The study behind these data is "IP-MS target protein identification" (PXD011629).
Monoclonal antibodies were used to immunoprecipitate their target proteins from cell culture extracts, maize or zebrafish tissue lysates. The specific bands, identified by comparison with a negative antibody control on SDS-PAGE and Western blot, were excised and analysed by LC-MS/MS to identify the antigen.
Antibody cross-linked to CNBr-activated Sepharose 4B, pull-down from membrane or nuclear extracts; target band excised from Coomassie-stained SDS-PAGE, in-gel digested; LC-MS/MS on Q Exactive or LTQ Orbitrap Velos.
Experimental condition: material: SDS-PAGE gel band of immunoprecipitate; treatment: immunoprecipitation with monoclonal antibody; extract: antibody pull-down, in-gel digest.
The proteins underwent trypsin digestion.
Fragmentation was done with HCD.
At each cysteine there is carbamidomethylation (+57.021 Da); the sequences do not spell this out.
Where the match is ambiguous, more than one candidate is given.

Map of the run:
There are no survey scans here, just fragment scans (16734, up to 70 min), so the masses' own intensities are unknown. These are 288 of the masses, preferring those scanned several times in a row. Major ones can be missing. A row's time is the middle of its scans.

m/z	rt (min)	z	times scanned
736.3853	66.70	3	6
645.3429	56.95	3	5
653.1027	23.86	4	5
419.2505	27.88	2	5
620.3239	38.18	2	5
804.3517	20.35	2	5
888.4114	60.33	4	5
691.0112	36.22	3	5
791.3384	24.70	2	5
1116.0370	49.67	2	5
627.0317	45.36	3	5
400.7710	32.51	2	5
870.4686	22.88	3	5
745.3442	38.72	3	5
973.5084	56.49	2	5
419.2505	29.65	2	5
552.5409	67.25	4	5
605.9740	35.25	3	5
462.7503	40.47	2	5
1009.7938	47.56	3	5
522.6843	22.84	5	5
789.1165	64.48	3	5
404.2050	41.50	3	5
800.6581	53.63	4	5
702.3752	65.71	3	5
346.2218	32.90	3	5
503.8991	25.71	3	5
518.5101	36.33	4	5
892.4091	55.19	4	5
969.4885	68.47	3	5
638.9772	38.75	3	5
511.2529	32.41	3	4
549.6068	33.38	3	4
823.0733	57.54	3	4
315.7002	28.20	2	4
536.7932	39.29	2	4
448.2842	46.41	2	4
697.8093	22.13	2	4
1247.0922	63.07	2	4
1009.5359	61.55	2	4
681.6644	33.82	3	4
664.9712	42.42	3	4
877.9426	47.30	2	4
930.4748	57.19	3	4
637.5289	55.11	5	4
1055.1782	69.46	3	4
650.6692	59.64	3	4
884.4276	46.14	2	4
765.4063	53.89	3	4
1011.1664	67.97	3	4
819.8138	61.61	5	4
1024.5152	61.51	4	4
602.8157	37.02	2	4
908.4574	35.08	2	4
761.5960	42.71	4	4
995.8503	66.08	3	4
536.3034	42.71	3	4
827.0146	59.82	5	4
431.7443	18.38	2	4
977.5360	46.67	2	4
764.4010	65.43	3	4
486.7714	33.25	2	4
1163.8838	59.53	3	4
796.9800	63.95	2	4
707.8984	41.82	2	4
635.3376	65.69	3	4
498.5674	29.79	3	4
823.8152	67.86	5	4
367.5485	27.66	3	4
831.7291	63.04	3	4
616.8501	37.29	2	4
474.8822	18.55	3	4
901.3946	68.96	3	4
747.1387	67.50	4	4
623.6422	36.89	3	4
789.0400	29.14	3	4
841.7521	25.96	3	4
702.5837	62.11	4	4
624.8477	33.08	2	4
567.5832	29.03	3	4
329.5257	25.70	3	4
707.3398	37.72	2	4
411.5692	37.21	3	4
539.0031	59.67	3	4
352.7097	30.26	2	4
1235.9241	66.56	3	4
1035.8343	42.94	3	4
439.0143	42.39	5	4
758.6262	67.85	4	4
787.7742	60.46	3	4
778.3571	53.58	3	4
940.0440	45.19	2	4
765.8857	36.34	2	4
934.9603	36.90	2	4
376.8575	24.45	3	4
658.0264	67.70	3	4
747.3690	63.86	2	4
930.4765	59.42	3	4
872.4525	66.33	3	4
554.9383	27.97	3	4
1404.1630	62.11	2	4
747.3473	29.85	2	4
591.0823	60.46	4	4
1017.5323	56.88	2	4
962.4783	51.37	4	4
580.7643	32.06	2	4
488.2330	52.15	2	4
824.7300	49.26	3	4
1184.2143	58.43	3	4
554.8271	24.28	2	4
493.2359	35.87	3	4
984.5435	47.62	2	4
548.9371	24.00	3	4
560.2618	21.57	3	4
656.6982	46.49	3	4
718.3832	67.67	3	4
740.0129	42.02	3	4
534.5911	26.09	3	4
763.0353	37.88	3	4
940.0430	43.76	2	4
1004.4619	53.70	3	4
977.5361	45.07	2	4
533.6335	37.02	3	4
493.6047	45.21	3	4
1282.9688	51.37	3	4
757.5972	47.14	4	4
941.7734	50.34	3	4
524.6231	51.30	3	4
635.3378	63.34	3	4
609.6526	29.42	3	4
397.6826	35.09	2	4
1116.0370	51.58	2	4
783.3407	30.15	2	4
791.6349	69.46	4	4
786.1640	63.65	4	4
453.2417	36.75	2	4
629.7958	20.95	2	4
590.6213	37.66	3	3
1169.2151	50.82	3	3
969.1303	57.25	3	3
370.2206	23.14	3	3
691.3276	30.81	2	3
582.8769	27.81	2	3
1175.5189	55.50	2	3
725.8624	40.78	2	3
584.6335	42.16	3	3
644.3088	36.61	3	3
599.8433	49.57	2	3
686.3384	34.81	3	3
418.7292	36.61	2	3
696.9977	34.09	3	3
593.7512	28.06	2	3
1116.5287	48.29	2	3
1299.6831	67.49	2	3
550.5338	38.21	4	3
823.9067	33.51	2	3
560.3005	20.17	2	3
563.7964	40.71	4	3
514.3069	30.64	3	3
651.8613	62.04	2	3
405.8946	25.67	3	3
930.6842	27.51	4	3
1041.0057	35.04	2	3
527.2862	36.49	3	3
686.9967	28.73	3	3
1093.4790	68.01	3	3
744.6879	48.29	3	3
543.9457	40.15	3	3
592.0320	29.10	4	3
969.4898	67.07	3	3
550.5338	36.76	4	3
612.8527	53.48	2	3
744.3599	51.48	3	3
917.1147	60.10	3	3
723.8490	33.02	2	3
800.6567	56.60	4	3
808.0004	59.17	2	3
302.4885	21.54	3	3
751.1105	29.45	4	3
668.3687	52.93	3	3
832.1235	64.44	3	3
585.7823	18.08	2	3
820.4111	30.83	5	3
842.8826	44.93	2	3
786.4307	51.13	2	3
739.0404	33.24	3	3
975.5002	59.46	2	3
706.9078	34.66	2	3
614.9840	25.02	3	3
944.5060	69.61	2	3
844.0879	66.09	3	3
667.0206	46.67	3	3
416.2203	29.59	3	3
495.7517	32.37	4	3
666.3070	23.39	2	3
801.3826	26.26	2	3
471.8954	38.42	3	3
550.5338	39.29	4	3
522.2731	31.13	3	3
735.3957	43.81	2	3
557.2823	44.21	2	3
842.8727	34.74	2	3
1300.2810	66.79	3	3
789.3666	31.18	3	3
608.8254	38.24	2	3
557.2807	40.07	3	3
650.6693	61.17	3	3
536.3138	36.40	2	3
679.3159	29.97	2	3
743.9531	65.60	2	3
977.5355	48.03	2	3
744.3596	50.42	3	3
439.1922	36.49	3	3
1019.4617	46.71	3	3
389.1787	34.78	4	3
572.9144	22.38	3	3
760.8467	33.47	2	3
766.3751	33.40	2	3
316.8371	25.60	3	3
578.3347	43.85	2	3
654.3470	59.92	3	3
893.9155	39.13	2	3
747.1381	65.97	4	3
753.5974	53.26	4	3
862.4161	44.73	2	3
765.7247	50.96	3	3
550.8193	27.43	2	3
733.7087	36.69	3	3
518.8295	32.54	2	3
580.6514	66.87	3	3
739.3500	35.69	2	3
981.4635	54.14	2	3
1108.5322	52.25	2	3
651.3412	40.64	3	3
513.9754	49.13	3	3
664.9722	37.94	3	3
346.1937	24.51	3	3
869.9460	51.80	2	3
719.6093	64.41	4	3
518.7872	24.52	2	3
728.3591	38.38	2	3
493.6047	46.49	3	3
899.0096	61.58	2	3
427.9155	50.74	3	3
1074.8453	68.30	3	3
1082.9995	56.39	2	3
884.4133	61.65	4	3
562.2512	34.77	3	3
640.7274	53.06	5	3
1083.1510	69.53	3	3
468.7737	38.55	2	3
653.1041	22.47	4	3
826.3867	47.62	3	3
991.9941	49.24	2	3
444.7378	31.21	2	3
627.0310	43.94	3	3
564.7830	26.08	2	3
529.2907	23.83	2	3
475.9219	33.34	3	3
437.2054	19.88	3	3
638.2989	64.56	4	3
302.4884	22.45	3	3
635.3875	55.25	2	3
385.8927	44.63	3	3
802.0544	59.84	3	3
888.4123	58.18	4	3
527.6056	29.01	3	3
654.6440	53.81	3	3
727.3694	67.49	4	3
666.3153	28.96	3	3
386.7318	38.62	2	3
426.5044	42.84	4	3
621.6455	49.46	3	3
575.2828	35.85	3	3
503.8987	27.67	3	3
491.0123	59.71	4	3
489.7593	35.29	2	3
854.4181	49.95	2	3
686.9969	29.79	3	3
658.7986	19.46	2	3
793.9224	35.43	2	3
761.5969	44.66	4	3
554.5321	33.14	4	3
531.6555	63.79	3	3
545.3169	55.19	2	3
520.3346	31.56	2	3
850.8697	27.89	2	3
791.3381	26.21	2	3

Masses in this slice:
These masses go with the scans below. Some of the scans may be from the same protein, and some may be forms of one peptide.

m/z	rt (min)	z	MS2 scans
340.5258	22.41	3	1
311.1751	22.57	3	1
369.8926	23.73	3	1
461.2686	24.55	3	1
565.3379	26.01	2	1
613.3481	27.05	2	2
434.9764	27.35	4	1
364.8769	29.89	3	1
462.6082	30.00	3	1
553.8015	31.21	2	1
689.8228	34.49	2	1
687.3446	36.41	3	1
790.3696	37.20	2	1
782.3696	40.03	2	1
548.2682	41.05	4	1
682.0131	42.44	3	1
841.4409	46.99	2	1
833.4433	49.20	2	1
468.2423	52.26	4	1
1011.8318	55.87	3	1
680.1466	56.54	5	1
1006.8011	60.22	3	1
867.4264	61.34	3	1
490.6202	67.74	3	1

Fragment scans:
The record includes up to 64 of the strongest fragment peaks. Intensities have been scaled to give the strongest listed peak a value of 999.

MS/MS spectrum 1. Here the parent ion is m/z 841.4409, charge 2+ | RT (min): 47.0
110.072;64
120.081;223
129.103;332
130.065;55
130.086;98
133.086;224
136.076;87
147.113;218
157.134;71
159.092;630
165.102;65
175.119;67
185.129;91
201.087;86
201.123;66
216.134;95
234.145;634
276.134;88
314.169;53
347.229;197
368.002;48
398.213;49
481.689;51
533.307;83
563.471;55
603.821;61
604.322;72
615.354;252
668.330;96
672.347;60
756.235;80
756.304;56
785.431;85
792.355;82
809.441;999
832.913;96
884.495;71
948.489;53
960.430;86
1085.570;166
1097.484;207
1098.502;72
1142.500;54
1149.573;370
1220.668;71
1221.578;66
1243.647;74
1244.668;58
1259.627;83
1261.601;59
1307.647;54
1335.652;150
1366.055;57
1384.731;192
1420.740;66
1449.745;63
Explained peaks:
- 147.113: y1+
- 234.145: y2+
- 347.229: y3+
- 533.307: y4+
- 1220.668: y10+
- 672.347: b6+
- 785.431: b7+
- 948.489: b8+
- 1149.573: b10+
- 1335.652: b11+
- 668.330: b11++
- 129.103: y1-H2O+
- 130.086: y1-NH3+
- 216.134: y2-H2O+
- 398.213: b4-CH4SO+
- 884.495: b8-CH4SO+
- 1085.570: b10-CH4SO+
- 1384.731: b12-CH4SO+
- 809.441: precursor-CH4SO++
- 136.076: imm Y
- 159.092: imm W
Suggested sequence: AM(ox)SRPILYSNWLSK
Confidence: 99%
From: Cytoplasmic dynein 1 heavy chain 1 (DYNC1H1, Q14204, Homo sapiens)

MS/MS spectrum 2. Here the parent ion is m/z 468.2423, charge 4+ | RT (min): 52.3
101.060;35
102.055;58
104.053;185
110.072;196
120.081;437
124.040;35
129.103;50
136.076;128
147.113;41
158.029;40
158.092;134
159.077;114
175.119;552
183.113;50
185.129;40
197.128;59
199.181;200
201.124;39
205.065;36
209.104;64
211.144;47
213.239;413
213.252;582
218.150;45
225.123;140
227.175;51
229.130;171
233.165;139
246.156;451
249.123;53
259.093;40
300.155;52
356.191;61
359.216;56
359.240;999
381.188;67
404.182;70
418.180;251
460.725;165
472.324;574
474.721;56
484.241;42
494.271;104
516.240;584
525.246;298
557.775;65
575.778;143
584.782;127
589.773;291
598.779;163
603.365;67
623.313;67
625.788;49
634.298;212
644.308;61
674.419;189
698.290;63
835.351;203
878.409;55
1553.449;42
Explained peaks:
- 175.119: y1+
- 246.156: y2+
- 359.240: y3+
- 472.324: y4+
- 603.365: y5+
- 205.065: b2+
- 698.290: b6+
- 835.351: b7+
- 418.180: b7++
- 474.721: b8++
- 525.246: b9++
- 598.779: b10++
- 634.298: b11++
- 158.092: y1-NH3+
- 229.130: y2-NH3+
- 516.240: b9-H2O++
- 589.773: b10-H2O++
- 625.788: b11-NH3++
- 185.129: int LA
- 199.181: int LL-CO
- 227.175: int LL
- 249.123: int TF
- 104.053: imm M
- 110.072: imm H
- 120.081: imm F
Suggested sequence: GM(ox)LHQDHITFAMLLAR
Confidence: 99%
From: Cytoplasmic dynein 1 heavy chain 1 (DYNC1H1, Q14204, Homo sapiens)

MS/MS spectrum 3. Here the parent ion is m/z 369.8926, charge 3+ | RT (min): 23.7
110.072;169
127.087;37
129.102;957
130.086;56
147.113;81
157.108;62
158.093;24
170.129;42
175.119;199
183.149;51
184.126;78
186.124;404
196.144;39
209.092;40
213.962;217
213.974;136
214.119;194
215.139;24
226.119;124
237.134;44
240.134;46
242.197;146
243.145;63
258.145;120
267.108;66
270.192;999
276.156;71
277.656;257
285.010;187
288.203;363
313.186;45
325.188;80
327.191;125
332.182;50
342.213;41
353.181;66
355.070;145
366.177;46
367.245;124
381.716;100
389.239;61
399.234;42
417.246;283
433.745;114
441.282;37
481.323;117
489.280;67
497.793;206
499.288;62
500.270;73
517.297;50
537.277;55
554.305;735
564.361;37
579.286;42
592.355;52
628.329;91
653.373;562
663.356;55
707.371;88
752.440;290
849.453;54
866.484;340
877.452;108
Explained peaks:
- 175.119: y1+
- 288.203: y2+
- 417.246: y3+
- 554.305: y4+
- 277.656: y4++
- 653.373: y5+
- 327.191: y5++
- 752.440: y6+
- 866.484: y7+
- 433.745: y7++
- 497.793: y8++
- 157.108: y1-H2O+
- 158.093: y1-NH3+
- 399.234: y3-H2O+
- 537.277: y4-NH3+
- 849.453: y7-NH3+
- 489.280: y8-NH3++
- 313.186: int NVV
- 342.213: int KNV
- 366.177: int VHE
- 441.282: int KNVV
- 110.072: imm H
Suggested sequence: IKNVVHELR
Confidence: 99%
From: Cytoplasmic dynein 1 heavy chain 1 (DYNC1H1, Q14204, Homo sapiens)
Looks chimeric with: RLPPQQIEK [z=3] - y1+ 147.113, b2+ 270.192, y2+ 276.156, b3+ 367.245, y3+ 389.239, y4+ 517.297, b5+ 592.355

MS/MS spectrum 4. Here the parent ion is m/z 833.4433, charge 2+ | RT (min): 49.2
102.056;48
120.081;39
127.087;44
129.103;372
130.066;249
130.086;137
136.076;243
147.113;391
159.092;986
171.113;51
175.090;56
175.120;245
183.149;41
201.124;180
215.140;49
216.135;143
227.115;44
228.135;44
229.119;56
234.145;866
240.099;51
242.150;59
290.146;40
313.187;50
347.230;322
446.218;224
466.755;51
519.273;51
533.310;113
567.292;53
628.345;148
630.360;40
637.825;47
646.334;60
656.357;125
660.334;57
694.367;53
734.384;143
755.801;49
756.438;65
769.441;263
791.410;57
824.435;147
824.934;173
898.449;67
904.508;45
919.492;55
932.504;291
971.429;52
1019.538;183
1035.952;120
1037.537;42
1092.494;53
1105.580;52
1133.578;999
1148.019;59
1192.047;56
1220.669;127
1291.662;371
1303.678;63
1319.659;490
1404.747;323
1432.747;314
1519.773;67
Relative to scan 1, the neutral mass is about 16.00 Da lighter. The peaks in common include scan 1's y1+, y2+, y3+, y4+ and y10+. Moved by the same mass: scan 1's b6+ to 656.357, b7+ to 769.441, b8+ to 932.504, b10+ to 1133.578, b11+ to 1319.659.
Explained peaks:
- 147.113: y1+
- 234.145: y2+
- 347.230: y3+
- 533.310: y4+
- 734.384: y6+
- 1220.669: y10+
- 446.218: b4+
- 656.357: b6+
- 769.441: b7+
- 932.504: b8+
- 466.755: b8++
- 1019.538: b9+
- 1133.578: b10+
- 567.292: b10++
- 1319.659: b11+
- 660.334: b11++
- 1432.747: b12+
- 1519.773: b13+
- 129.103: y1-H2O+
- 130.086: y1-NH3+
- 216.135: y2-H2O+
- 175.090: a2+
- 904.508: a8+
- 1105.580: a10+
- 1291.662: a11+
- 1404.747: a12+
- 824.435: precursor-H2O++
- 824.934: precursor-NH3++
- 201.124: int LS
- 136.076: imm Y
- 159.092: imm W
Suggested sequence: AMSRPILYSNWLSK
Confidence: 99%
From: Cytoplasmic dynein 1 heavy chain 1 (DYNC1H1, Q14204, Homo sapiens)

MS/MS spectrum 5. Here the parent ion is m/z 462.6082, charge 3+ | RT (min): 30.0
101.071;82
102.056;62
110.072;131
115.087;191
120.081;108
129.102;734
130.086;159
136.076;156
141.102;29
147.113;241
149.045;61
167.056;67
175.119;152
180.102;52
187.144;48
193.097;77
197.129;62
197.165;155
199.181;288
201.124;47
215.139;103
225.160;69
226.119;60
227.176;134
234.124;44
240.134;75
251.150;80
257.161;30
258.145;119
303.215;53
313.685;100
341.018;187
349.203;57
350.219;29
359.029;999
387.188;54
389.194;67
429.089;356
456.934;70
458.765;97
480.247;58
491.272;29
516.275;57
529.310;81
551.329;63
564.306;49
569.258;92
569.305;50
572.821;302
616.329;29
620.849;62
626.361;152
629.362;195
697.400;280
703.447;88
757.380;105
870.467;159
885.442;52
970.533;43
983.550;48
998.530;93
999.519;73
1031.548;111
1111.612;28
Explained peaks:
- 147.113: y1+
- 458.765: y8++
- 1031.548: y9+
- 516.275: y9++
- 572.821: y10++
- 629.362: y11++
- 129.102: y1-H2O+
- 130.086: y1-NH3+
- 257.161: y2-H2O+
- 258.145: y2-NH3+
- 564.306: y10-NH3++
- 620.849: y11-NH3++
- 225.160: b2-NH3+
- 491.272: b9-NH3++
- 456.934: precursor-NH3+++
- 101.071: imm Q
- 102.056: imm E
Suggested sequence: KIIDSVRGELQK
Confidence: 90%
From: Cytoplasmic dynein 1 heavy chain 1 (DYNC1H1, Q14204, Homo sapiens)

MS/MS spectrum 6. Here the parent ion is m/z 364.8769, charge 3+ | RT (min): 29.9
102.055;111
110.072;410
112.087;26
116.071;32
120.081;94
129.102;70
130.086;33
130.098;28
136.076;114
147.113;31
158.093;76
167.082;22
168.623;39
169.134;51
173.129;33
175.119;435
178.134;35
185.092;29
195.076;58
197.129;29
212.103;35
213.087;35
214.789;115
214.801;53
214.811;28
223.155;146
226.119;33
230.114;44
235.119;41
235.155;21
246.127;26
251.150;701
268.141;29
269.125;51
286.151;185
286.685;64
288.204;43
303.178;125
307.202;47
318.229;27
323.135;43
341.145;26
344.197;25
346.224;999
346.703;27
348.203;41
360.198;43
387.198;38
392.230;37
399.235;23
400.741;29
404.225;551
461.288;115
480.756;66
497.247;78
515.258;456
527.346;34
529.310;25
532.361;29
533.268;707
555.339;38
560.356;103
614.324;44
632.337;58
Explained peaks:
- 175.119: y1+
- 303.178: y2+
- 404.225: y3+
- 533.268: y4+
- 632.337: y5+
- 251.150: b2+
- 461.288: b4+
- 560.356: b5+
- 158.093: y1-NH3+
- 286.151: y2-NH3+
- 387.198: y3-NH3+
- 515.258: y4-H2O+
- 614.324: y5-H2O+
- 346.224: b3-H2O+
- 223.155: a2+
- 532.361: a5+
- 169.134: int PV-CO
- 197.129: int PV
- 212.103: int TQ-H2O
- 230.114: int TQ
- 102.055: imm E
- 110.072: imm H
- 112.087: imm R-NH3
Suggested sequence: HLLPVETQR
Confidence: 99%
From: Cytoplasmic dynein 1 heavy chain 1 (DYNC1H1, Q14204, Homo sapiens)

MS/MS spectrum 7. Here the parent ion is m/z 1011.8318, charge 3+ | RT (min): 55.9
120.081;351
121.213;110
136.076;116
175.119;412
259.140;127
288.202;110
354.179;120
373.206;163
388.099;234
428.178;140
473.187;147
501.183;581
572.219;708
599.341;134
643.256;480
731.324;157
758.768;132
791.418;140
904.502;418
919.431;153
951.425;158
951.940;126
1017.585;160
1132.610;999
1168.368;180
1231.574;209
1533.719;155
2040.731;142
Explained peaks:
- 175.119: y1+
- 1231.574: y9+
- 791.418: b6+
- 904.502: b7+
- 1017.585: b8+
- 1132.610: b9+
- 120.081: imm F
- 136.076: imm Y
Suggested sequence: FNRYPLIIDPSGQATEFIM(ox)NEYKDR
Confidence: 90%
From: Cytoplasmic dynein 1 heavy chain 1 (DYNC1H1, Q14204, Homo sapiens)

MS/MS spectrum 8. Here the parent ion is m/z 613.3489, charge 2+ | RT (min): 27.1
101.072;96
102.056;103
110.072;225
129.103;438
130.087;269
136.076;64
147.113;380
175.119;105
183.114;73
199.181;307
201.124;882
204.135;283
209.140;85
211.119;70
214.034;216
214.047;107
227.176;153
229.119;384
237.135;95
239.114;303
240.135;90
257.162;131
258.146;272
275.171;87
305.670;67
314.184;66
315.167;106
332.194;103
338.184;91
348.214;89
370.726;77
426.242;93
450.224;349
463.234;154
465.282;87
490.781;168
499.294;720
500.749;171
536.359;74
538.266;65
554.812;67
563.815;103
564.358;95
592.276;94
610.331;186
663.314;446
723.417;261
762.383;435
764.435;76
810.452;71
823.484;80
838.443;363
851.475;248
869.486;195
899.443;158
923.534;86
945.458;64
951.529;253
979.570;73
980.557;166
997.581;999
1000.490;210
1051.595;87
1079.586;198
Explained peaks:
- 147.113: y1+
- 275.171: y2+
- 997.581: y8+
- 499.294: y8++
- 563.815: y9++
- 229.119: b2+
- 838.443: b7+
- 951.529: b8+
- 1079.586: b9+
- 129.103: y1-H2O+
- 130.087: y1-NH3+
- 257.162: y2-H2O+
- 258.146: y2-NH3+
- 979.570: y8-H2O+
- 980.557: y8-NH3+
- 490.781: y8-NH3++
- 554.812: y9-H2O++
- 201.124: a2+
- 810.452: a7+
- 923.534: a8+
- 1051.595: a9+
- 610.331: int PLRNE
- 723.417: int PLRNEL
- 101.072: imm Q
- 102.056: imm E
Suggested sequence: VEPLRNELQK
Confidence: 99%
From: Cytoplasmic dynein 1 heavy chain 1 (DYNC1H1, Q14204, Homo sapiens)

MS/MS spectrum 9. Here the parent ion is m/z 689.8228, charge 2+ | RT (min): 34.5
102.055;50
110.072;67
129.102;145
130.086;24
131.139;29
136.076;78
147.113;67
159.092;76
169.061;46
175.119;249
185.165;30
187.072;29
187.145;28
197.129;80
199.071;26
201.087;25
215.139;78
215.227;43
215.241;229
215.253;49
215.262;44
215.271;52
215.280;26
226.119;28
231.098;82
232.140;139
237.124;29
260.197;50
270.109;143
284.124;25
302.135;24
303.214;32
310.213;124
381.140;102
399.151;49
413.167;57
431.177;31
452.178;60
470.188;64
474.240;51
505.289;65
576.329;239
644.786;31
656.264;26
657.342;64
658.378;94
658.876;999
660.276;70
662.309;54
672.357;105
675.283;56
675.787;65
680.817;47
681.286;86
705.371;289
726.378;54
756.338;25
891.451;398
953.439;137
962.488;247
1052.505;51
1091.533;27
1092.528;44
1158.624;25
Explained peaks:
- 175.119: y1+
- 303.214: y2+
- 505.289: y4+
- 576.329: y5+
- 705.371: y6+
- 891.451: y7+
- 962.488: y8+
- 1091.533: y9+
- 187.072: b2+
- 169.061: b2-H2O+
- 270.109: b3-H2O+
- 399.151: b4-H2O+
- 470.188: b5-H2O+
- 656.264: b6-H2O+
- 102.055: a1+
- 680.817: precursor-H2O++
- 284.124: int TEA-H2O
- 302.135: int TEA
- 159.092: imm W
Suggested sequence: EGTEAWEAAMKR
Confidence: 99%
From: Cytoplasmic dynein 1 heavy chain 1 (DYNC1H1, Q14204, Homo sapiens)

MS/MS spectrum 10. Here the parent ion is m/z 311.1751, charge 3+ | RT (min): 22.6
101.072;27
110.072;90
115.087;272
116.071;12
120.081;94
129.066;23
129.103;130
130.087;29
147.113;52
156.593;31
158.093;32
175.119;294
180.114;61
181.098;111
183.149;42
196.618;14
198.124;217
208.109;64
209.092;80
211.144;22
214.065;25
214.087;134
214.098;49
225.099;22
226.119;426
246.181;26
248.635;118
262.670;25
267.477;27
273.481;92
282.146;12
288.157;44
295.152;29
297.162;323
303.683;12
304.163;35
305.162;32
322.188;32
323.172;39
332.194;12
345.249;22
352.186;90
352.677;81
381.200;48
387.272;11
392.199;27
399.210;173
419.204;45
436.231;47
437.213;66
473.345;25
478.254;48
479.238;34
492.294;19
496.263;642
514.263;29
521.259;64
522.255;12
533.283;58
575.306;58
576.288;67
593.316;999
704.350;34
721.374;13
Explained peaks:
- 175.119: y1+
- 156.593: y2++
- 399.210: y3+
- 496.263: y4+
- 248.635: y4++
- 593.316: y5+
- 297.162: y5++
- 721.374: y6+
- 273.481: y7+++
- 211.144: b2+
- 158.093: y1-NH3+
- 295.152: y2-NH3+
- 381.200: y3-H2O+
- 478.254: y4-H2O+
- 479.238: y4-NH3+
- 575.306: y5-H2O+
- 576.288: y5-NH3+
- 288.157: y5-H2O++
- 704.350: y6-NH3+
- 352.186: y6-H2O++
- 352.677: y6-NH3++
- 183.149: a2+
- 198.124: int PQ-CO
- 225.099: int SH
- 226.119: int PQ
- 282.146: int PPS
- 323.172: int PQP
- 419.204: int PPSH
- 101.072: imm Q
- 110.072: imm H
Suggested sequence: LPQPPSHR
Confidence: 99%
From: Cytoplasmic dynein 1 heavy chain 1 (DYNC1H1, Q14204, Homo sapiens)

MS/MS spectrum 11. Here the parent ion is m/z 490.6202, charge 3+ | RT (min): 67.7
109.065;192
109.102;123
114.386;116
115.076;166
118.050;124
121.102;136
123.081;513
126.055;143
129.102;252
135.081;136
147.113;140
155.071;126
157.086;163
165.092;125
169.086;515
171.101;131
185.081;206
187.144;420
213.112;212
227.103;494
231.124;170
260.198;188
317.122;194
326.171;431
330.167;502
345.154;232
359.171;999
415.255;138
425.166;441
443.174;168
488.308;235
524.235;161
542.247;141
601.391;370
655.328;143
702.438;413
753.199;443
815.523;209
Explained peaks:
- 147.113: y1+
- 260.198: y2+
- 187.144: y3++
- 488.308: y4+
- 601.391: y5+
- 702.438: y6+
- 815.523: y7+
- 443.174: b4+
- 542.247: b5+
- 655.328: b6+
- 129.102: y1-H2O+
- 425.166: b4-H2O+
- 524.235: b5-H2O+
- 326.171: int PEV
- 330.167: int TLD
Suggested sequence: ESPEVLLTLDILK
Confidence: 99%
From: Cytoplasmic dynein 1 heavy chain 1 (DYNC1H1, Q14204, Homo sapiens)

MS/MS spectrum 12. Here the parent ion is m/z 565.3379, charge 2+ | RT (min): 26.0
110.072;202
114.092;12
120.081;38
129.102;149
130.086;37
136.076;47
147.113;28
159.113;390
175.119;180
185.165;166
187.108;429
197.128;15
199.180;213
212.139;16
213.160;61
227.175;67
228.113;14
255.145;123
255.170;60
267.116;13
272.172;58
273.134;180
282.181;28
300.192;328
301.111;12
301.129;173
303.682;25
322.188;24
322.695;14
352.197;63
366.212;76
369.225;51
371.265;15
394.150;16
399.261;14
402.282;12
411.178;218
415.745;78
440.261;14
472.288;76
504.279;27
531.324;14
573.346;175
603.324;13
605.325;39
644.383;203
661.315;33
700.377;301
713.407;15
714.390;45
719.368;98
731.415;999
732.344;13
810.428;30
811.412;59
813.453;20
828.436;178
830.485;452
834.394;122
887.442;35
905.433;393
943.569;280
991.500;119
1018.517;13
Explained peaks:
- 175.119: y1+
- 402.282: y3+
- 573.346: y5+
- 644.383: y6+
- 322.695: y6++
- 731.415: y7+
- 366.212: y7++
- 830.485: y8+
- 415.745: y8++
- 943.569: y9+
- 472.288: y9++
- 187.108: b2+
- 300.192: b3+
- 399.261: b4+
- 713.407: y7-H2O+
- 714.390: y7-NH3+
- 813.453: y8-NH3+
- 282.181: b3-H2O+
- 810.428: b9-NH3+
- 159.113: a2+
- 371.265: a4+
- 185.165: int VL-CO
- 213.160: int VL
Suggested sequence: SVLVSAGNVKR
Confidence: 99%
From: Cytoplasmic dynein 1 heavy chain 1 (DYNC1H1, Q14204, Homo sapiens)
Looks chimeric with: HYQPYAPPR [z=2] - y2+ 272.172, b2+ 301.129, y3+ 369.225, y4+ 440.261, y5+ 603.324, y6+ 700.377, y7+ 828.436, y8+ 991.500

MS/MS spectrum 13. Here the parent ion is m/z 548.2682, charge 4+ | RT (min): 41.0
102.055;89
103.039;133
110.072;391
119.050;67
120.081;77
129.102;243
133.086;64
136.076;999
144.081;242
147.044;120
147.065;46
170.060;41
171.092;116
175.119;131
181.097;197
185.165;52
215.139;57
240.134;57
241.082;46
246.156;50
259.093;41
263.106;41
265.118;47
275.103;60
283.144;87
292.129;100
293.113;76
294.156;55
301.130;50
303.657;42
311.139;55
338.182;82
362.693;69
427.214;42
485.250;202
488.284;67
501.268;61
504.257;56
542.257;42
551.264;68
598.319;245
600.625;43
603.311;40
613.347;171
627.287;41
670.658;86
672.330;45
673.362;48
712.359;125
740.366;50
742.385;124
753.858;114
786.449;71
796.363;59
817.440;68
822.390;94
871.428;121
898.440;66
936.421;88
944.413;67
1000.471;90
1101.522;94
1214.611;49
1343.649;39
Explained peaks:
- 175.119: y1+
- 338.182: y2+
- 485.250: y3+
- 613.347: y4+
- 742.385: y5+
- 871.428: y6+
- 1000.471: y7+
- 1101.522: y8+
- 551.264: y8++
- 1214.611: y9+
- 1343.649: y10+
- 672.330: y10++
- 753.858: y11++
- 822.390: y12++
- 600.625: y14+++
- 292.129: b2+
- 362.693: y5-H2O++
- 427.214: y6-H2O++
- 542.257: y8-H2O++
- 275.103: b2-NH3+
- 215.139: int LT
- 241.082: int EE-H2O
- 259.093: int EE
- 265.118: int YE-CO
- 283.144: int FY-CO
- 293.113: int YE
- 294.156: int GVH
- 301.130: int HY
- 311.139: int FY
- 102.055: imm E
- 110.072: imm H
- 120.081: imm F
- 136.076: imm Y
Suggested sequence: YQVGVHYELTEEEKFYR
Confidence: 99%
From: Cytoplasmic dynein 1 heavy chain 1 (DYNC1H1, Q14204, Homo sapiens)

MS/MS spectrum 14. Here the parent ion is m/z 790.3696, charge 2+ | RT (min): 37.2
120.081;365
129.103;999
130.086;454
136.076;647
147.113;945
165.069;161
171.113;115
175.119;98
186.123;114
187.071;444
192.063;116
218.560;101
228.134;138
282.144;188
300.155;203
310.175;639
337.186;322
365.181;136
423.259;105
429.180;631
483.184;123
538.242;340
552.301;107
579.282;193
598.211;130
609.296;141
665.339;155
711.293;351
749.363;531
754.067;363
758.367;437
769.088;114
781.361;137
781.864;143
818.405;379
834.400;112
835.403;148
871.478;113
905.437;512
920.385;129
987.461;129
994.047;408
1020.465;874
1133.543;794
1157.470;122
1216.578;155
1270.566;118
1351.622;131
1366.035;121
Explained peaks:
- 147.113: y1+
- 310.175: y2+
- 423.259: y3+
- 552.301: y4+
- 818.405: y6+
- 905.437: y7+
- 1020.465: y8+
- 1133.543: y9+
- 187.071: b2+
- 300.155: b3+
- 1157.470: b10+
- 1270.566: b11+
- 129.103: y1-H2O+
- 130.086: y1-NH3+
- 1216.578: y10-CH4SO+
- 282.144: b3-H2O+
- 429.180: b4-H2O+
- 758.367: precursor-CH4SO++
- 781.361: precursor-H2O++
- 781.864: precursor-NH3++
- 171.113: int GL
- 483.184: int SHEE
- 136.076: imm Y
Suggested sequence: EGLM(ox)LDSHEELYK
Confidence: 99%
From: Cytoplasmic dynein 1 heavy chain 1 (DYNC1H1, Q14204, Homo sapiens)

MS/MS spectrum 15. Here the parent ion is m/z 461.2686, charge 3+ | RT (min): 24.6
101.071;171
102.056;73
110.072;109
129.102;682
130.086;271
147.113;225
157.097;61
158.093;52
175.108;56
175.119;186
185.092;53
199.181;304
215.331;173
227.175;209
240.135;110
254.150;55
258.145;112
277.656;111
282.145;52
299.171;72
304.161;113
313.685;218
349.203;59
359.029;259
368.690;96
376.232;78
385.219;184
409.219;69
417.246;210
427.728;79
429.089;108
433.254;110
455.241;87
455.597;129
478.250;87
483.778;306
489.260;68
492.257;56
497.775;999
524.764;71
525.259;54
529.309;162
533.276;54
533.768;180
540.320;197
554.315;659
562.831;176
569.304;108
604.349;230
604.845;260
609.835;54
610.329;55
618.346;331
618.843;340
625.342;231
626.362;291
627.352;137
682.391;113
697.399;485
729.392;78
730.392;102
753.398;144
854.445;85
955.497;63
Explained peaks:
- 147.113: y1+
- 385.219: b3+
- 376.232: b6++
- 433.254: b7++
- 497.775: b8++
- 554.315: b9++
- 618.346: b10++
- 129.102: y1-H2O+
- 130.086: y1-NH3+
- 258.145: y2-NH3+
- 604.349: y10-H2O++
- 489.260: b8-NH3++
- 609.835: b10-NH3++
- 455.597: precursor-NH3+++
- 610.329: int PLRNE
- 101.071: imm Q
- 102.056: imm E
- 604.845: y10-H2O++ isotope
- 618.843: b10++ isotope
Suggested sequence: RVEPLRNELQK
Confidence: 99%
From: Cytoplasmic dynein 1 heavy chain 1 (DYNC1H1, Q14204, Homo sapiens)

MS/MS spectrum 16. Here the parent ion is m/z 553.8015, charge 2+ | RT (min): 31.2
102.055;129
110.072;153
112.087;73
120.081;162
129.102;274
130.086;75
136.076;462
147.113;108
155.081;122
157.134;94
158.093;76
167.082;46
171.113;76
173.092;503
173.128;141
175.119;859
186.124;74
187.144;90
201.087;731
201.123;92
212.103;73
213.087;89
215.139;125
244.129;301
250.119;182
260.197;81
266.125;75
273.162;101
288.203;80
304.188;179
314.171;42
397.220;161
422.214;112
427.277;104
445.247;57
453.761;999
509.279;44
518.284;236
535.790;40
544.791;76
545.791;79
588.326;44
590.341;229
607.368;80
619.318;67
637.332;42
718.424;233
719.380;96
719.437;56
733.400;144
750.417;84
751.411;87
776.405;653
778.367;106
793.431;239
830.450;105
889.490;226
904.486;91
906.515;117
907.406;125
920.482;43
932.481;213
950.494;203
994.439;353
Explained peaks:
- 175.119: y1+
- 607.368: y4+
- 304.188: y4++
- 793.431: y6+
- 397.220: y6++
- 906.515: y7+
- 453.761: y7++
- 518.284: y8++
- 201.087: b2+
- 314.171: b3+
- 932.481: b8+
- 158.093: y1-NH3+
- 427.277: y3-NH3+
- 590.341: y4-NH3+
- 719.380: y5-NH3+
- 776.405: y6-NH3+
- 889.490: y7-NH3+
- 445.247: y7-NH3++
- 509.279: y8-H2O++
- 173.092: a2+
- 904.486: a8+
- 544.791: precursor-H2O++
- 171.113: int LG
- 102.055: imm E
- 112.087: imm R-NH3
- 136.076: imm Y
Suggested sequence: AELGEYIRR
Confidence: 99%
From: Cytoplasmic dynein 1 heavy chain 1 (DYNC1H1, Q14204, Homo sapiens)

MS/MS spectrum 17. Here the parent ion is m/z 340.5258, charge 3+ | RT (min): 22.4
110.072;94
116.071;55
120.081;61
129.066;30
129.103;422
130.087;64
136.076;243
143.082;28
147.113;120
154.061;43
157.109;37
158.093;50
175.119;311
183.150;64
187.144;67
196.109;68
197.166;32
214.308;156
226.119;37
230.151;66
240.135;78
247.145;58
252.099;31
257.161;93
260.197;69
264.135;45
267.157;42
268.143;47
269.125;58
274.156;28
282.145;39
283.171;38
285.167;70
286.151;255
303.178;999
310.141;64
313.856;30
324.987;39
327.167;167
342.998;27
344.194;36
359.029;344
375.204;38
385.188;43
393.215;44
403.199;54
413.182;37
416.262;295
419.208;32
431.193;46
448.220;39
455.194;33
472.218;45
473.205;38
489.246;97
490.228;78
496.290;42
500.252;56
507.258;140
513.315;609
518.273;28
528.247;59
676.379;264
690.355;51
Explained peaks:
- 175.119: y1+
- 303.178: y2+
- 416.262: y3+
- 513.315: y4+
- 257.161: y4++
- 676.379: y5+
- 344.194: b3+
- 507.258: b4+
- 157.109: y1-H2O+
- 158.093: y1-NH3+
- 285.167: y2-H2O+
- 286.151: y2-NH3+
- 496.290: y4-NH3+
- 327.167: b3-NH3+
- 489.246: b4-H2O+
- 490.228: b4-NH3+
- 230.151: int TK
- 375.204: int TKY-H2O
- 393.215: int TKY
- 136.076: imm Y
Suggested sequence: NTKYPIQR
Confidence: 99%
From: Cytoplasmic dynein 1 heavy chain 1 (DYNC1H1, Q14204, Homo sapiens)

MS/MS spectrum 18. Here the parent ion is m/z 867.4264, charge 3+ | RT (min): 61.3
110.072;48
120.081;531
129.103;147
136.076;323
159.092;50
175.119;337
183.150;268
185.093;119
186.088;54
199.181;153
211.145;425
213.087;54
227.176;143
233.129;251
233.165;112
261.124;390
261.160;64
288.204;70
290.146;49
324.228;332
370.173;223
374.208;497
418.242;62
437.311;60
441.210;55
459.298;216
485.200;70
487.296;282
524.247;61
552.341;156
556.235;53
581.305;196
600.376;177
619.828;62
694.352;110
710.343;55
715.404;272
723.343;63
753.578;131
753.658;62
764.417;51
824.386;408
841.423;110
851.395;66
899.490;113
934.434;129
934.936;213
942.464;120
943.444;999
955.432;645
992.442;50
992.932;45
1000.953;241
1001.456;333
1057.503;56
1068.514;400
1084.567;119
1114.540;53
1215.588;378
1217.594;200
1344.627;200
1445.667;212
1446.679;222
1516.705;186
Explained peaks:
- 175.119: y1+
- 290.146: y2+
- 418.242: y3+
- 581.305: y4+
- 710.343: y5+
- 824.386: y6+
- 955.432: y7+
- 1068.514: y8+
- 1215.588: y9+
- 1344.627: y10+
- 1445.667: y11+
- 723.343: y11++
- 1516.705: y12+
- 851.395: y14++
- 943.444: y16++
- 1000.953: y17++
- 1057.503: y18++
- 261.124: b2+
- 374.208: b3+
- 487.296: b4+
- 600.376: b5+
- 715.404: b6+
- 899.490: b8+
- 1084.567: b10+
- 934.434: y16-H2O++
- 934.936: y16-NH3++
- 992.442: y17-NH3++
- 233.129: a2+
- 459.298: a4+
- 183.150: int PL-CO
- 185.093: int PS
- 186.088: int GQ
- 199.181: int LI-CO
- 211.145: int PL
- 213.087: int DP
- 227.176: int LI
- 233.165: int FI-CO
- 261.160: int FI
- 324.228: int PLI
- 370.173: int PSGQ
- 437.311: int PLII
- 441.210: int PSGQA
- 552.341: int PLIID
- 120.081: imm F
- 136.076: imm Y
- 1001.456: y17++ isotope
- 1446.679: y11+ isotope
Suggested sequence: YPLIIDPSGQATEFIMNEYKDR
Confidence: 99%
From: Cytoplasmic dynein 1 heavy chain 1 (DYNC1H1, Q14204, Homo sapiens)

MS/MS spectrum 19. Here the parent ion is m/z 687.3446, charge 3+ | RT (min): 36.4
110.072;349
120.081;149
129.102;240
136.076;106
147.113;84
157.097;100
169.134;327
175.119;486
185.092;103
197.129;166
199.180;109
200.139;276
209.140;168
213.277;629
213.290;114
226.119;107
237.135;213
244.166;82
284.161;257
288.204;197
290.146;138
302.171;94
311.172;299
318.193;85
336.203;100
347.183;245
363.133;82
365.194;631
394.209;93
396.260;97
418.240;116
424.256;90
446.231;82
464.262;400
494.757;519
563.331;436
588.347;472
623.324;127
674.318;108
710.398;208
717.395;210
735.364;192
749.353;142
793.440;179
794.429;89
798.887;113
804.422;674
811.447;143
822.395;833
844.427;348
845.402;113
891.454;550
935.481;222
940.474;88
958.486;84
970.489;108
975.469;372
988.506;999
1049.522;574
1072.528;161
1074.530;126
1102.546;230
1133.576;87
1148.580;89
Explained peaks:
- 175.119: y1+
- 290.146: y2+
- 418.240: y3+
- 588.347: y5+
- 717.395: y6+
- 804.422: y7+
- 891.454: y8+
- 446.231: y8++
- 988.506: y9+
- 494.757: y9++
- 1102.546: y10+
- 749.353: y13++
- 798.887: y14++
- 365.194: b3+
- 464.262: b4+
- 563.331: b5+
- 710.398: b6+
- 811.447: b7+
- 958.486: b8+
- 1072.528: b9+
- 970.489: y9-H2O+
- 347.183: b3-H2O+
- 793.440: b7-H2O+
- 940.474: b8-H2O+
- 200.139: a2+
- 157.097: int PS-CO
- 185.092: int PS
- 209.140: int HV-CO
- 237.135: int HV
- 336.203: int HVV
- 363.133: int TM(ox)N
- 110.072: imm H
- 120.081: imm F
Suggested sequence: NLHVVFTM(ox)NPSSEGLKDR
Confidence: 99%
From: Cytoplasmic dynein 1 heavy chain 1 (DYNC1H1, Q14204, Homo sapiens)

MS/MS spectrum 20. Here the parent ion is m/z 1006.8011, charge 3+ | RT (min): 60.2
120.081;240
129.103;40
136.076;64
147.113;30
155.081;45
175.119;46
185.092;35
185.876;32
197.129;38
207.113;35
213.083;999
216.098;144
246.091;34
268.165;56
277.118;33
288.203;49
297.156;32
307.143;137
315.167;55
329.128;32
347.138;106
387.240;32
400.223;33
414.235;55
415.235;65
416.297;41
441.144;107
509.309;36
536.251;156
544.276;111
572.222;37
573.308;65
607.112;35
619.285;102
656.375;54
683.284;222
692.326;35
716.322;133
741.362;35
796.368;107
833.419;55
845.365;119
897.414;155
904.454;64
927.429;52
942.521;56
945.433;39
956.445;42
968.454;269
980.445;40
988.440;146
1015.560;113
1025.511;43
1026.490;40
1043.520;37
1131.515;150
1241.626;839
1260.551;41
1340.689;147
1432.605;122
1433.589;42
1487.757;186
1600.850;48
Explained peaks:
- 147.113: y1+
- 307.143: y2+
- 536.251: y4+
- 683.284: y5+
- 796.368: y6+
- 897.414: y7+
- 968.454: y8+
- 1131.515: y9+
- 1260.551: y10+
- 1432.605: y12+
- 988.440: y17++
- 246.091: b2+
- 347.138: b3+
- 573.308: b5+
- 1043.520: b10+
- 129.103: y1-H2O+
- 619.285: y5-CH4SO+
- 833.419: y7-CH4SO+
- 904.454: y8-CH4SO+
- 956.445: y17-CH4SO++
- 329.128: b3-H2O+
- 741.362: b7-NH3+
- 927.429: b9-NH3+
- 1025.511: b10-H2O+
- 1026.490: b10-NH3+
- 268.165: int PGL
- 415.235: int PGLF
- 544.276: int PGLFE
- 120.081: imm F
- 136.076: imm Y
Suggested sequence: MNTLLANGEVPGLFEGDEYATLM(ox)TQCK
Confidence: 99%
From: Cytoplasmic dynein 1 heavy chain 1 (DYNC1H1, Q14204, Homo sapiens)
Looks chimeric with: NTVVLFVPQQEAWVVER [z=2] - y1+ 175.119, b2+ 216.098, b3+ 315.167, b4+ 414.235, y10+ 1241.626, y11+ 1340.689, y12+ 1487.757, y13+ 1600.850

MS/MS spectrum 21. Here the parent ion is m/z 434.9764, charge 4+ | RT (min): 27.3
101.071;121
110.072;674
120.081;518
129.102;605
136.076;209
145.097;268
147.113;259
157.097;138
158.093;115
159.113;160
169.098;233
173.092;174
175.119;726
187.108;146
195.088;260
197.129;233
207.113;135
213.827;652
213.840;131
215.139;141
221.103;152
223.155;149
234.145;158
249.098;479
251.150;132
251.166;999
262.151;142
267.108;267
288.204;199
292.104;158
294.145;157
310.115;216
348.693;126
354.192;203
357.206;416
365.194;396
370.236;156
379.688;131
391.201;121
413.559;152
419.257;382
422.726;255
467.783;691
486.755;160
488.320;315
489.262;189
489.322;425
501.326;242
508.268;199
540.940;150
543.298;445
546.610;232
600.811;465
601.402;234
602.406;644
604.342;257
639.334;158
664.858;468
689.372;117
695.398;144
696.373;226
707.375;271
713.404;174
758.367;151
Explained peaks:
- 175.119: y1+
- 501.326: y4+
- 251.166: y4++
- 713.404: y6+
- 357.206: y6++
- 422.726: y7++
- 486.755: y8++
- 543.298: y9++
- 600.811: y10++
- 664.858: y11++
- 489.262: y12+++
- 508.268: y13+++
- 546.610: y14+++
- 158.093: y1-NH3+
- 695.398: y6-H2O+
- 696.373: y6-NH3+
- 348.693: y6-NH3++
- 187.108: a2+
- 310.115: int DGH
- 101.071: imm Q
- 110.072: imm H
Suggested sequence: VDGHKDIQMPDGIRR
Confidence: 99%
From: Cytoplasmic dynein 1 heavy chain 1 (DYNC1H1, Q14204, Homo sapiens)

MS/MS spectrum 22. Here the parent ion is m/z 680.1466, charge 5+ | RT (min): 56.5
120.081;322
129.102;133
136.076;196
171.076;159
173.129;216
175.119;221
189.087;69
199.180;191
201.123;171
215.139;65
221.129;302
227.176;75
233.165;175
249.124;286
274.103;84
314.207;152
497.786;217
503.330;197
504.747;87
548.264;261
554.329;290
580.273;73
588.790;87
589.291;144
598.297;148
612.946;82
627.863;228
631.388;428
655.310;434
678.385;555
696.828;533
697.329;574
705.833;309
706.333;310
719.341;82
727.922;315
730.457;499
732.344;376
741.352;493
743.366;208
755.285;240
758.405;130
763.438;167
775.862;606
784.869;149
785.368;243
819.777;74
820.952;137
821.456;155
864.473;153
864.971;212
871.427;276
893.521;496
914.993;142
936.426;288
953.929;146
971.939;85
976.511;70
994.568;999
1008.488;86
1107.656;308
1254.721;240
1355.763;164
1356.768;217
Explained peaks:
- 175.119: y1+
- 503.330: y4+
- 631.388: y5+
- 730.457: y6+
- 893.521: y7+
- 994.568: y8+
- 497.786: y8++
- 1107.656: y9+
- 554.329: y9++
- 1254.721: y10+
- 627.863: y10++
- 1355.763: y11+
- 678.385: y11++
- 727.922: y12++
- 763.438: y13++
- 820.952: y14++
- 864.473: y15++
- 914.993: y16++
- 743.366: b6+
- 871.427: b7+
- 1008.488: b8+
- 504.747: b8++
- 548.264: b9++
- 655.310: b11++
- 705.833: b12++
- 741.352: b13++
- 784.869: b14++
- 936.426: b17++
- 971.939: b18++
- 588.790: b10-H2O++
- 696.828: b12-H2O++
- 732.344: b13-H2O++
- 775.862: b14-H2O++
- 171.076: int ST-H2O
- 173.129: int VT-CO
- 189.087: int ST
- 201.123: int VT
- 215.139: int IT
- 221.129: int TF-CO
- 249.124: int TF
- 274.103: int SDA
- 120.081: imm F
- 136.076: imm Y
- 697.329: b12-H2O++ isotope
- 706.333: b12++ isotope
- 785.368: b14++ isotope
- 821.456: y14++ isotope
- 864.971: y15++ isotope
- 1356.768: y11+ isotope
Suggested sequence: SRQELEQHSVDTASTSDAVTFITYVQSLKR
Confidence: 99%
From: Cytoplasmic dynein 1 heavy chain 1 (DYNC1H1, Q14204, Homo sapiens)

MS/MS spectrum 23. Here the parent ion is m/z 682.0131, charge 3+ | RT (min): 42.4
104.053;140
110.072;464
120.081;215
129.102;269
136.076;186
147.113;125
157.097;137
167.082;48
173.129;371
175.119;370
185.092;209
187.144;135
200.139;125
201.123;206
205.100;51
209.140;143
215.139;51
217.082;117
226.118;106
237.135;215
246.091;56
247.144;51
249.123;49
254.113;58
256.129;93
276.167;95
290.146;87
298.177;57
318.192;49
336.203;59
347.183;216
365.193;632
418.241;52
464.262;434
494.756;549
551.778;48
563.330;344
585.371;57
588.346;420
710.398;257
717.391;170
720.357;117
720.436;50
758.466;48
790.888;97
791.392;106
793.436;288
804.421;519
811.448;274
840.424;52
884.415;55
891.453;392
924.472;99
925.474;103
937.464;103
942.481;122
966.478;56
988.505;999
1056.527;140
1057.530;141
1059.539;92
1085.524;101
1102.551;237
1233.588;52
Compared with scan 19, this peptide measures about 15.99 Da lighter. The peaks in common include scan 19's y3+, y5+, y6+, y7+, y8+, y9+, y9++ and y10+. Shifted by that mass, divided by the ion's charge: scan 19's b8+ to 942.481, b9+ to 1056.527, y14++ to 790.888.
Explained peaks:
- 175.119: y1+
- 290.146: y2+
- 418.241: y3+
- 588.346: y5+
- 717.391: y6+
- 804.421: y7+
- 891.453: y8+
- 988.505: y9+
- 494.756: y9++
- 1102.551: y10+
- 551.778: y10++
- 1233.588: y11+
- 790.888: y14++
- 840.424: y15++
- 365.193: b3+
- 464.262: b4+
- 563.330: b5+
- 710.398: b6+
- 811.448: b7+
- 942.481: b8+
- 1056.527: b9+
- 1085.524: y10-NH3+
- 347.183: b3-H2O+
- 793.436: b7-H2O+
- 924.472: b8-H2O+
- 200.139: a2+
- 157.097: int PS-CO
- 167.082: int PS-H2O
- 185.092: int PS
- 209.140: int HV-CO
- 217.082: int SE
- 237.135: int HV
- 246.091: int MN
- 247.144: int VF
- 249.123: int FT
- 336.203: int HVV
- 104.053: imm M
- 110.072: imm H
- 120.081: imm F
- 791.392: y14++ isotope
- 925.474: b8-H2O+ isotope
- 1057.530: b9+ isotope
Suggested sequence: NLHVVFTMNPSSEGLKDR
Confidence: 99%
From: Cytoplasmic dynein 1 heavy chain 1 (DYNC1H1, Q14204, Homo sapiens)

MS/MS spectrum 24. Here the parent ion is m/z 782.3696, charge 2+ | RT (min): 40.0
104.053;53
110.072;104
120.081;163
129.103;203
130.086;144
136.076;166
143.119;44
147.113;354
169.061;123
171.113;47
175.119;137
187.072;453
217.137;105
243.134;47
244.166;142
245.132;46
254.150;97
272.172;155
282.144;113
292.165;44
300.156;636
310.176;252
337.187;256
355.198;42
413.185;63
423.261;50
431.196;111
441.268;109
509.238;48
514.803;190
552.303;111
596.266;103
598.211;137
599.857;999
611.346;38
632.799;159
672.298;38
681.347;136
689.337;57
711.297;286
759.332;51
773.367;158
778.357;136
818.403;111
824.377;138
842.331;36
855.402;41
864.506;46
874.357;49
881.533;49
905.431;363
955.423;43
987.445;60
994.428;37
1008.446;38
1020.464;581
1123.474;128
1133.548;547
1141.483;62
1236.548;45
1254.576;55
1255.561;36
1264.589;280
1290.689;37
Compared with scan 14, the neutral mass is about 16.00 Da lighter. The peaks in common include that scan's y1+, y2+, y3+, y4+, y6+, y7+, y8+ and y9+. Moved by the same mass: scan 14's b10+ to 1141.483, b11+ to 1254.576.
Explained peaks:
- 147.113: y1+
- 310.176: y2+
- 423.261: y3+
- 552.303: y4+
- 681.347: y5+
- 818.403: y6+
- 905.431: y7+
- 1020.464: y8+
- 1133.548: y9+
- 1264.589: y10+
- 632.799: y10++
- 689.337: y11++
- 187.072: b2+
- 300.156: b3+
- 431.196: b4+
- 1141.483: b10+
- 1254.576: b11+
- 129.103: y1-H2O+
- 130.086: y1-NH3+
- 292.165: y2-H2O+
- 169.061: b2-H2O+
- 282.144: b3-H2O+
- 413.185: b4-H2O+
- 994.428: b9-H2O+
- 1123.474: b10-H2O+
- 1236.548: b11-H2O+
- 773.367: precursor-H2O++
- 143.119: int GL-CO
- 171.113: int GL
- 217.137: int LM-CO
- 243.134: int EL
- 245.132: int LM
- 509.238: int HEEL
- 104.053: imm M
- 110.072: imm H
- 136.076: imm Y
Suggested sequence: EGLMLDSHEELYK
Confidence: 99%
From: Cytoplasmic dynein 1 heavy chain 1 (DYNC1H1, Q14204, Homo sapiens)

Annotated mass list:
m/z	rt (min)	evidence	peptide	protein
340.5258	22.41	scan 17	NTKYPIQR	DYNC1H1
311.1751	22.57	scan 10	LPQPPSHR	DYNC1H1
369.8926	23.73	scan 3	IKNVVHELR	DYNC1H1
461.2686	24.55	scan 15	RVEPLRNELQK	DYNC1H1
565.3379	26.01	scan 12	SVLVSAGNVKR	DYNC1H1
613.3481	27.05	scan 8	VEPLRNELQK	DYNC1H1
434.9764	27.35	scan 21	VDGHKDIQMPDGIRR	DYNC1H1
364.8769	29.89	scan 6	HLLPVETQR	DYNC1H1
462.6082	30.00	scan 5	KIIDSVRGELQK	DYNC1H1
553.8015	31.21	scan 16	AELGEYIRR	DYNC1H1
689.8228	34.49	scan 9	EGTEAWEAAMKR	DYNC1H1
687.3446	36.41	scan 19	NLHVVFTM(ox)NPSSEGLKDR	DYNC1H1
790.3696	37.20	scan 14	EGLM(ox)LDSHEELYK	DYNC1H1
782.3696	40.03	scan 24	EGLMLDSHEELYK	DYNC1H1
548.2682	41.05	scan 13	YQVGVHYELTEEEKFYR	DYNC1H1
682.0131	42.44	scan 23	NLHVVFTMNPSSEGLKDR	DYNC1H1
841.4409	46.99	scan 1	AM(ox)SRPILYSNWLSK	DYNC1H1
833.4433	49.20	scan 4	AMSRPILYSNWLSK	DYNC1H1
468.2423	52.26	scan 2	GM(ox)LHQDHITFAMLLAR	DYNC1H1
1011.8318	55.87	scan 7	FNRYPLIIDPSGQATEFIM(ox)NEYKDR	DYNC1H1
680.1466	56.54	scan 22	SRQELEQHSVDTASTSDAVTFITYVQSLKR	DYNC1H1
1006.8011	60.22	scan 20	MNTLLANGEVPGLFEGDEYATLM(ox)TQCK	DYNC1H1
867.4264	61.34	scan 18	YPLIIDPSGQATEFIMNEYKDR	DYNC1H1
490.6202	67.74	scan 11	ESPEVLLTLDILK	DYNC1H1

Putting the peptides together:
- Scans 1, 2, 3, 4, 5, 6, 7, 8, 9, 10, 11, 12, 13, 14, 15, 16, 17, 18, 19, 20, 21, 22, 23 and 24: 21 peptides of Cytoplasmic dynein 1 heavy chain 1 (DYNC1H1, Q14204, Homo sapiens). These scans cover residues 293-305, 369-376, 541-552, 955-963, 1004-1020, 1149-1178, 1559-1567, 2095-2105, 2286-2297, 2512-2520, 2866-2879, 3008-3034, 3040-3052, 3061-3078, 3133-3140, 3408-3418, 3583-3607, 3874-3889 and 4288-4302 of its 4646 residues.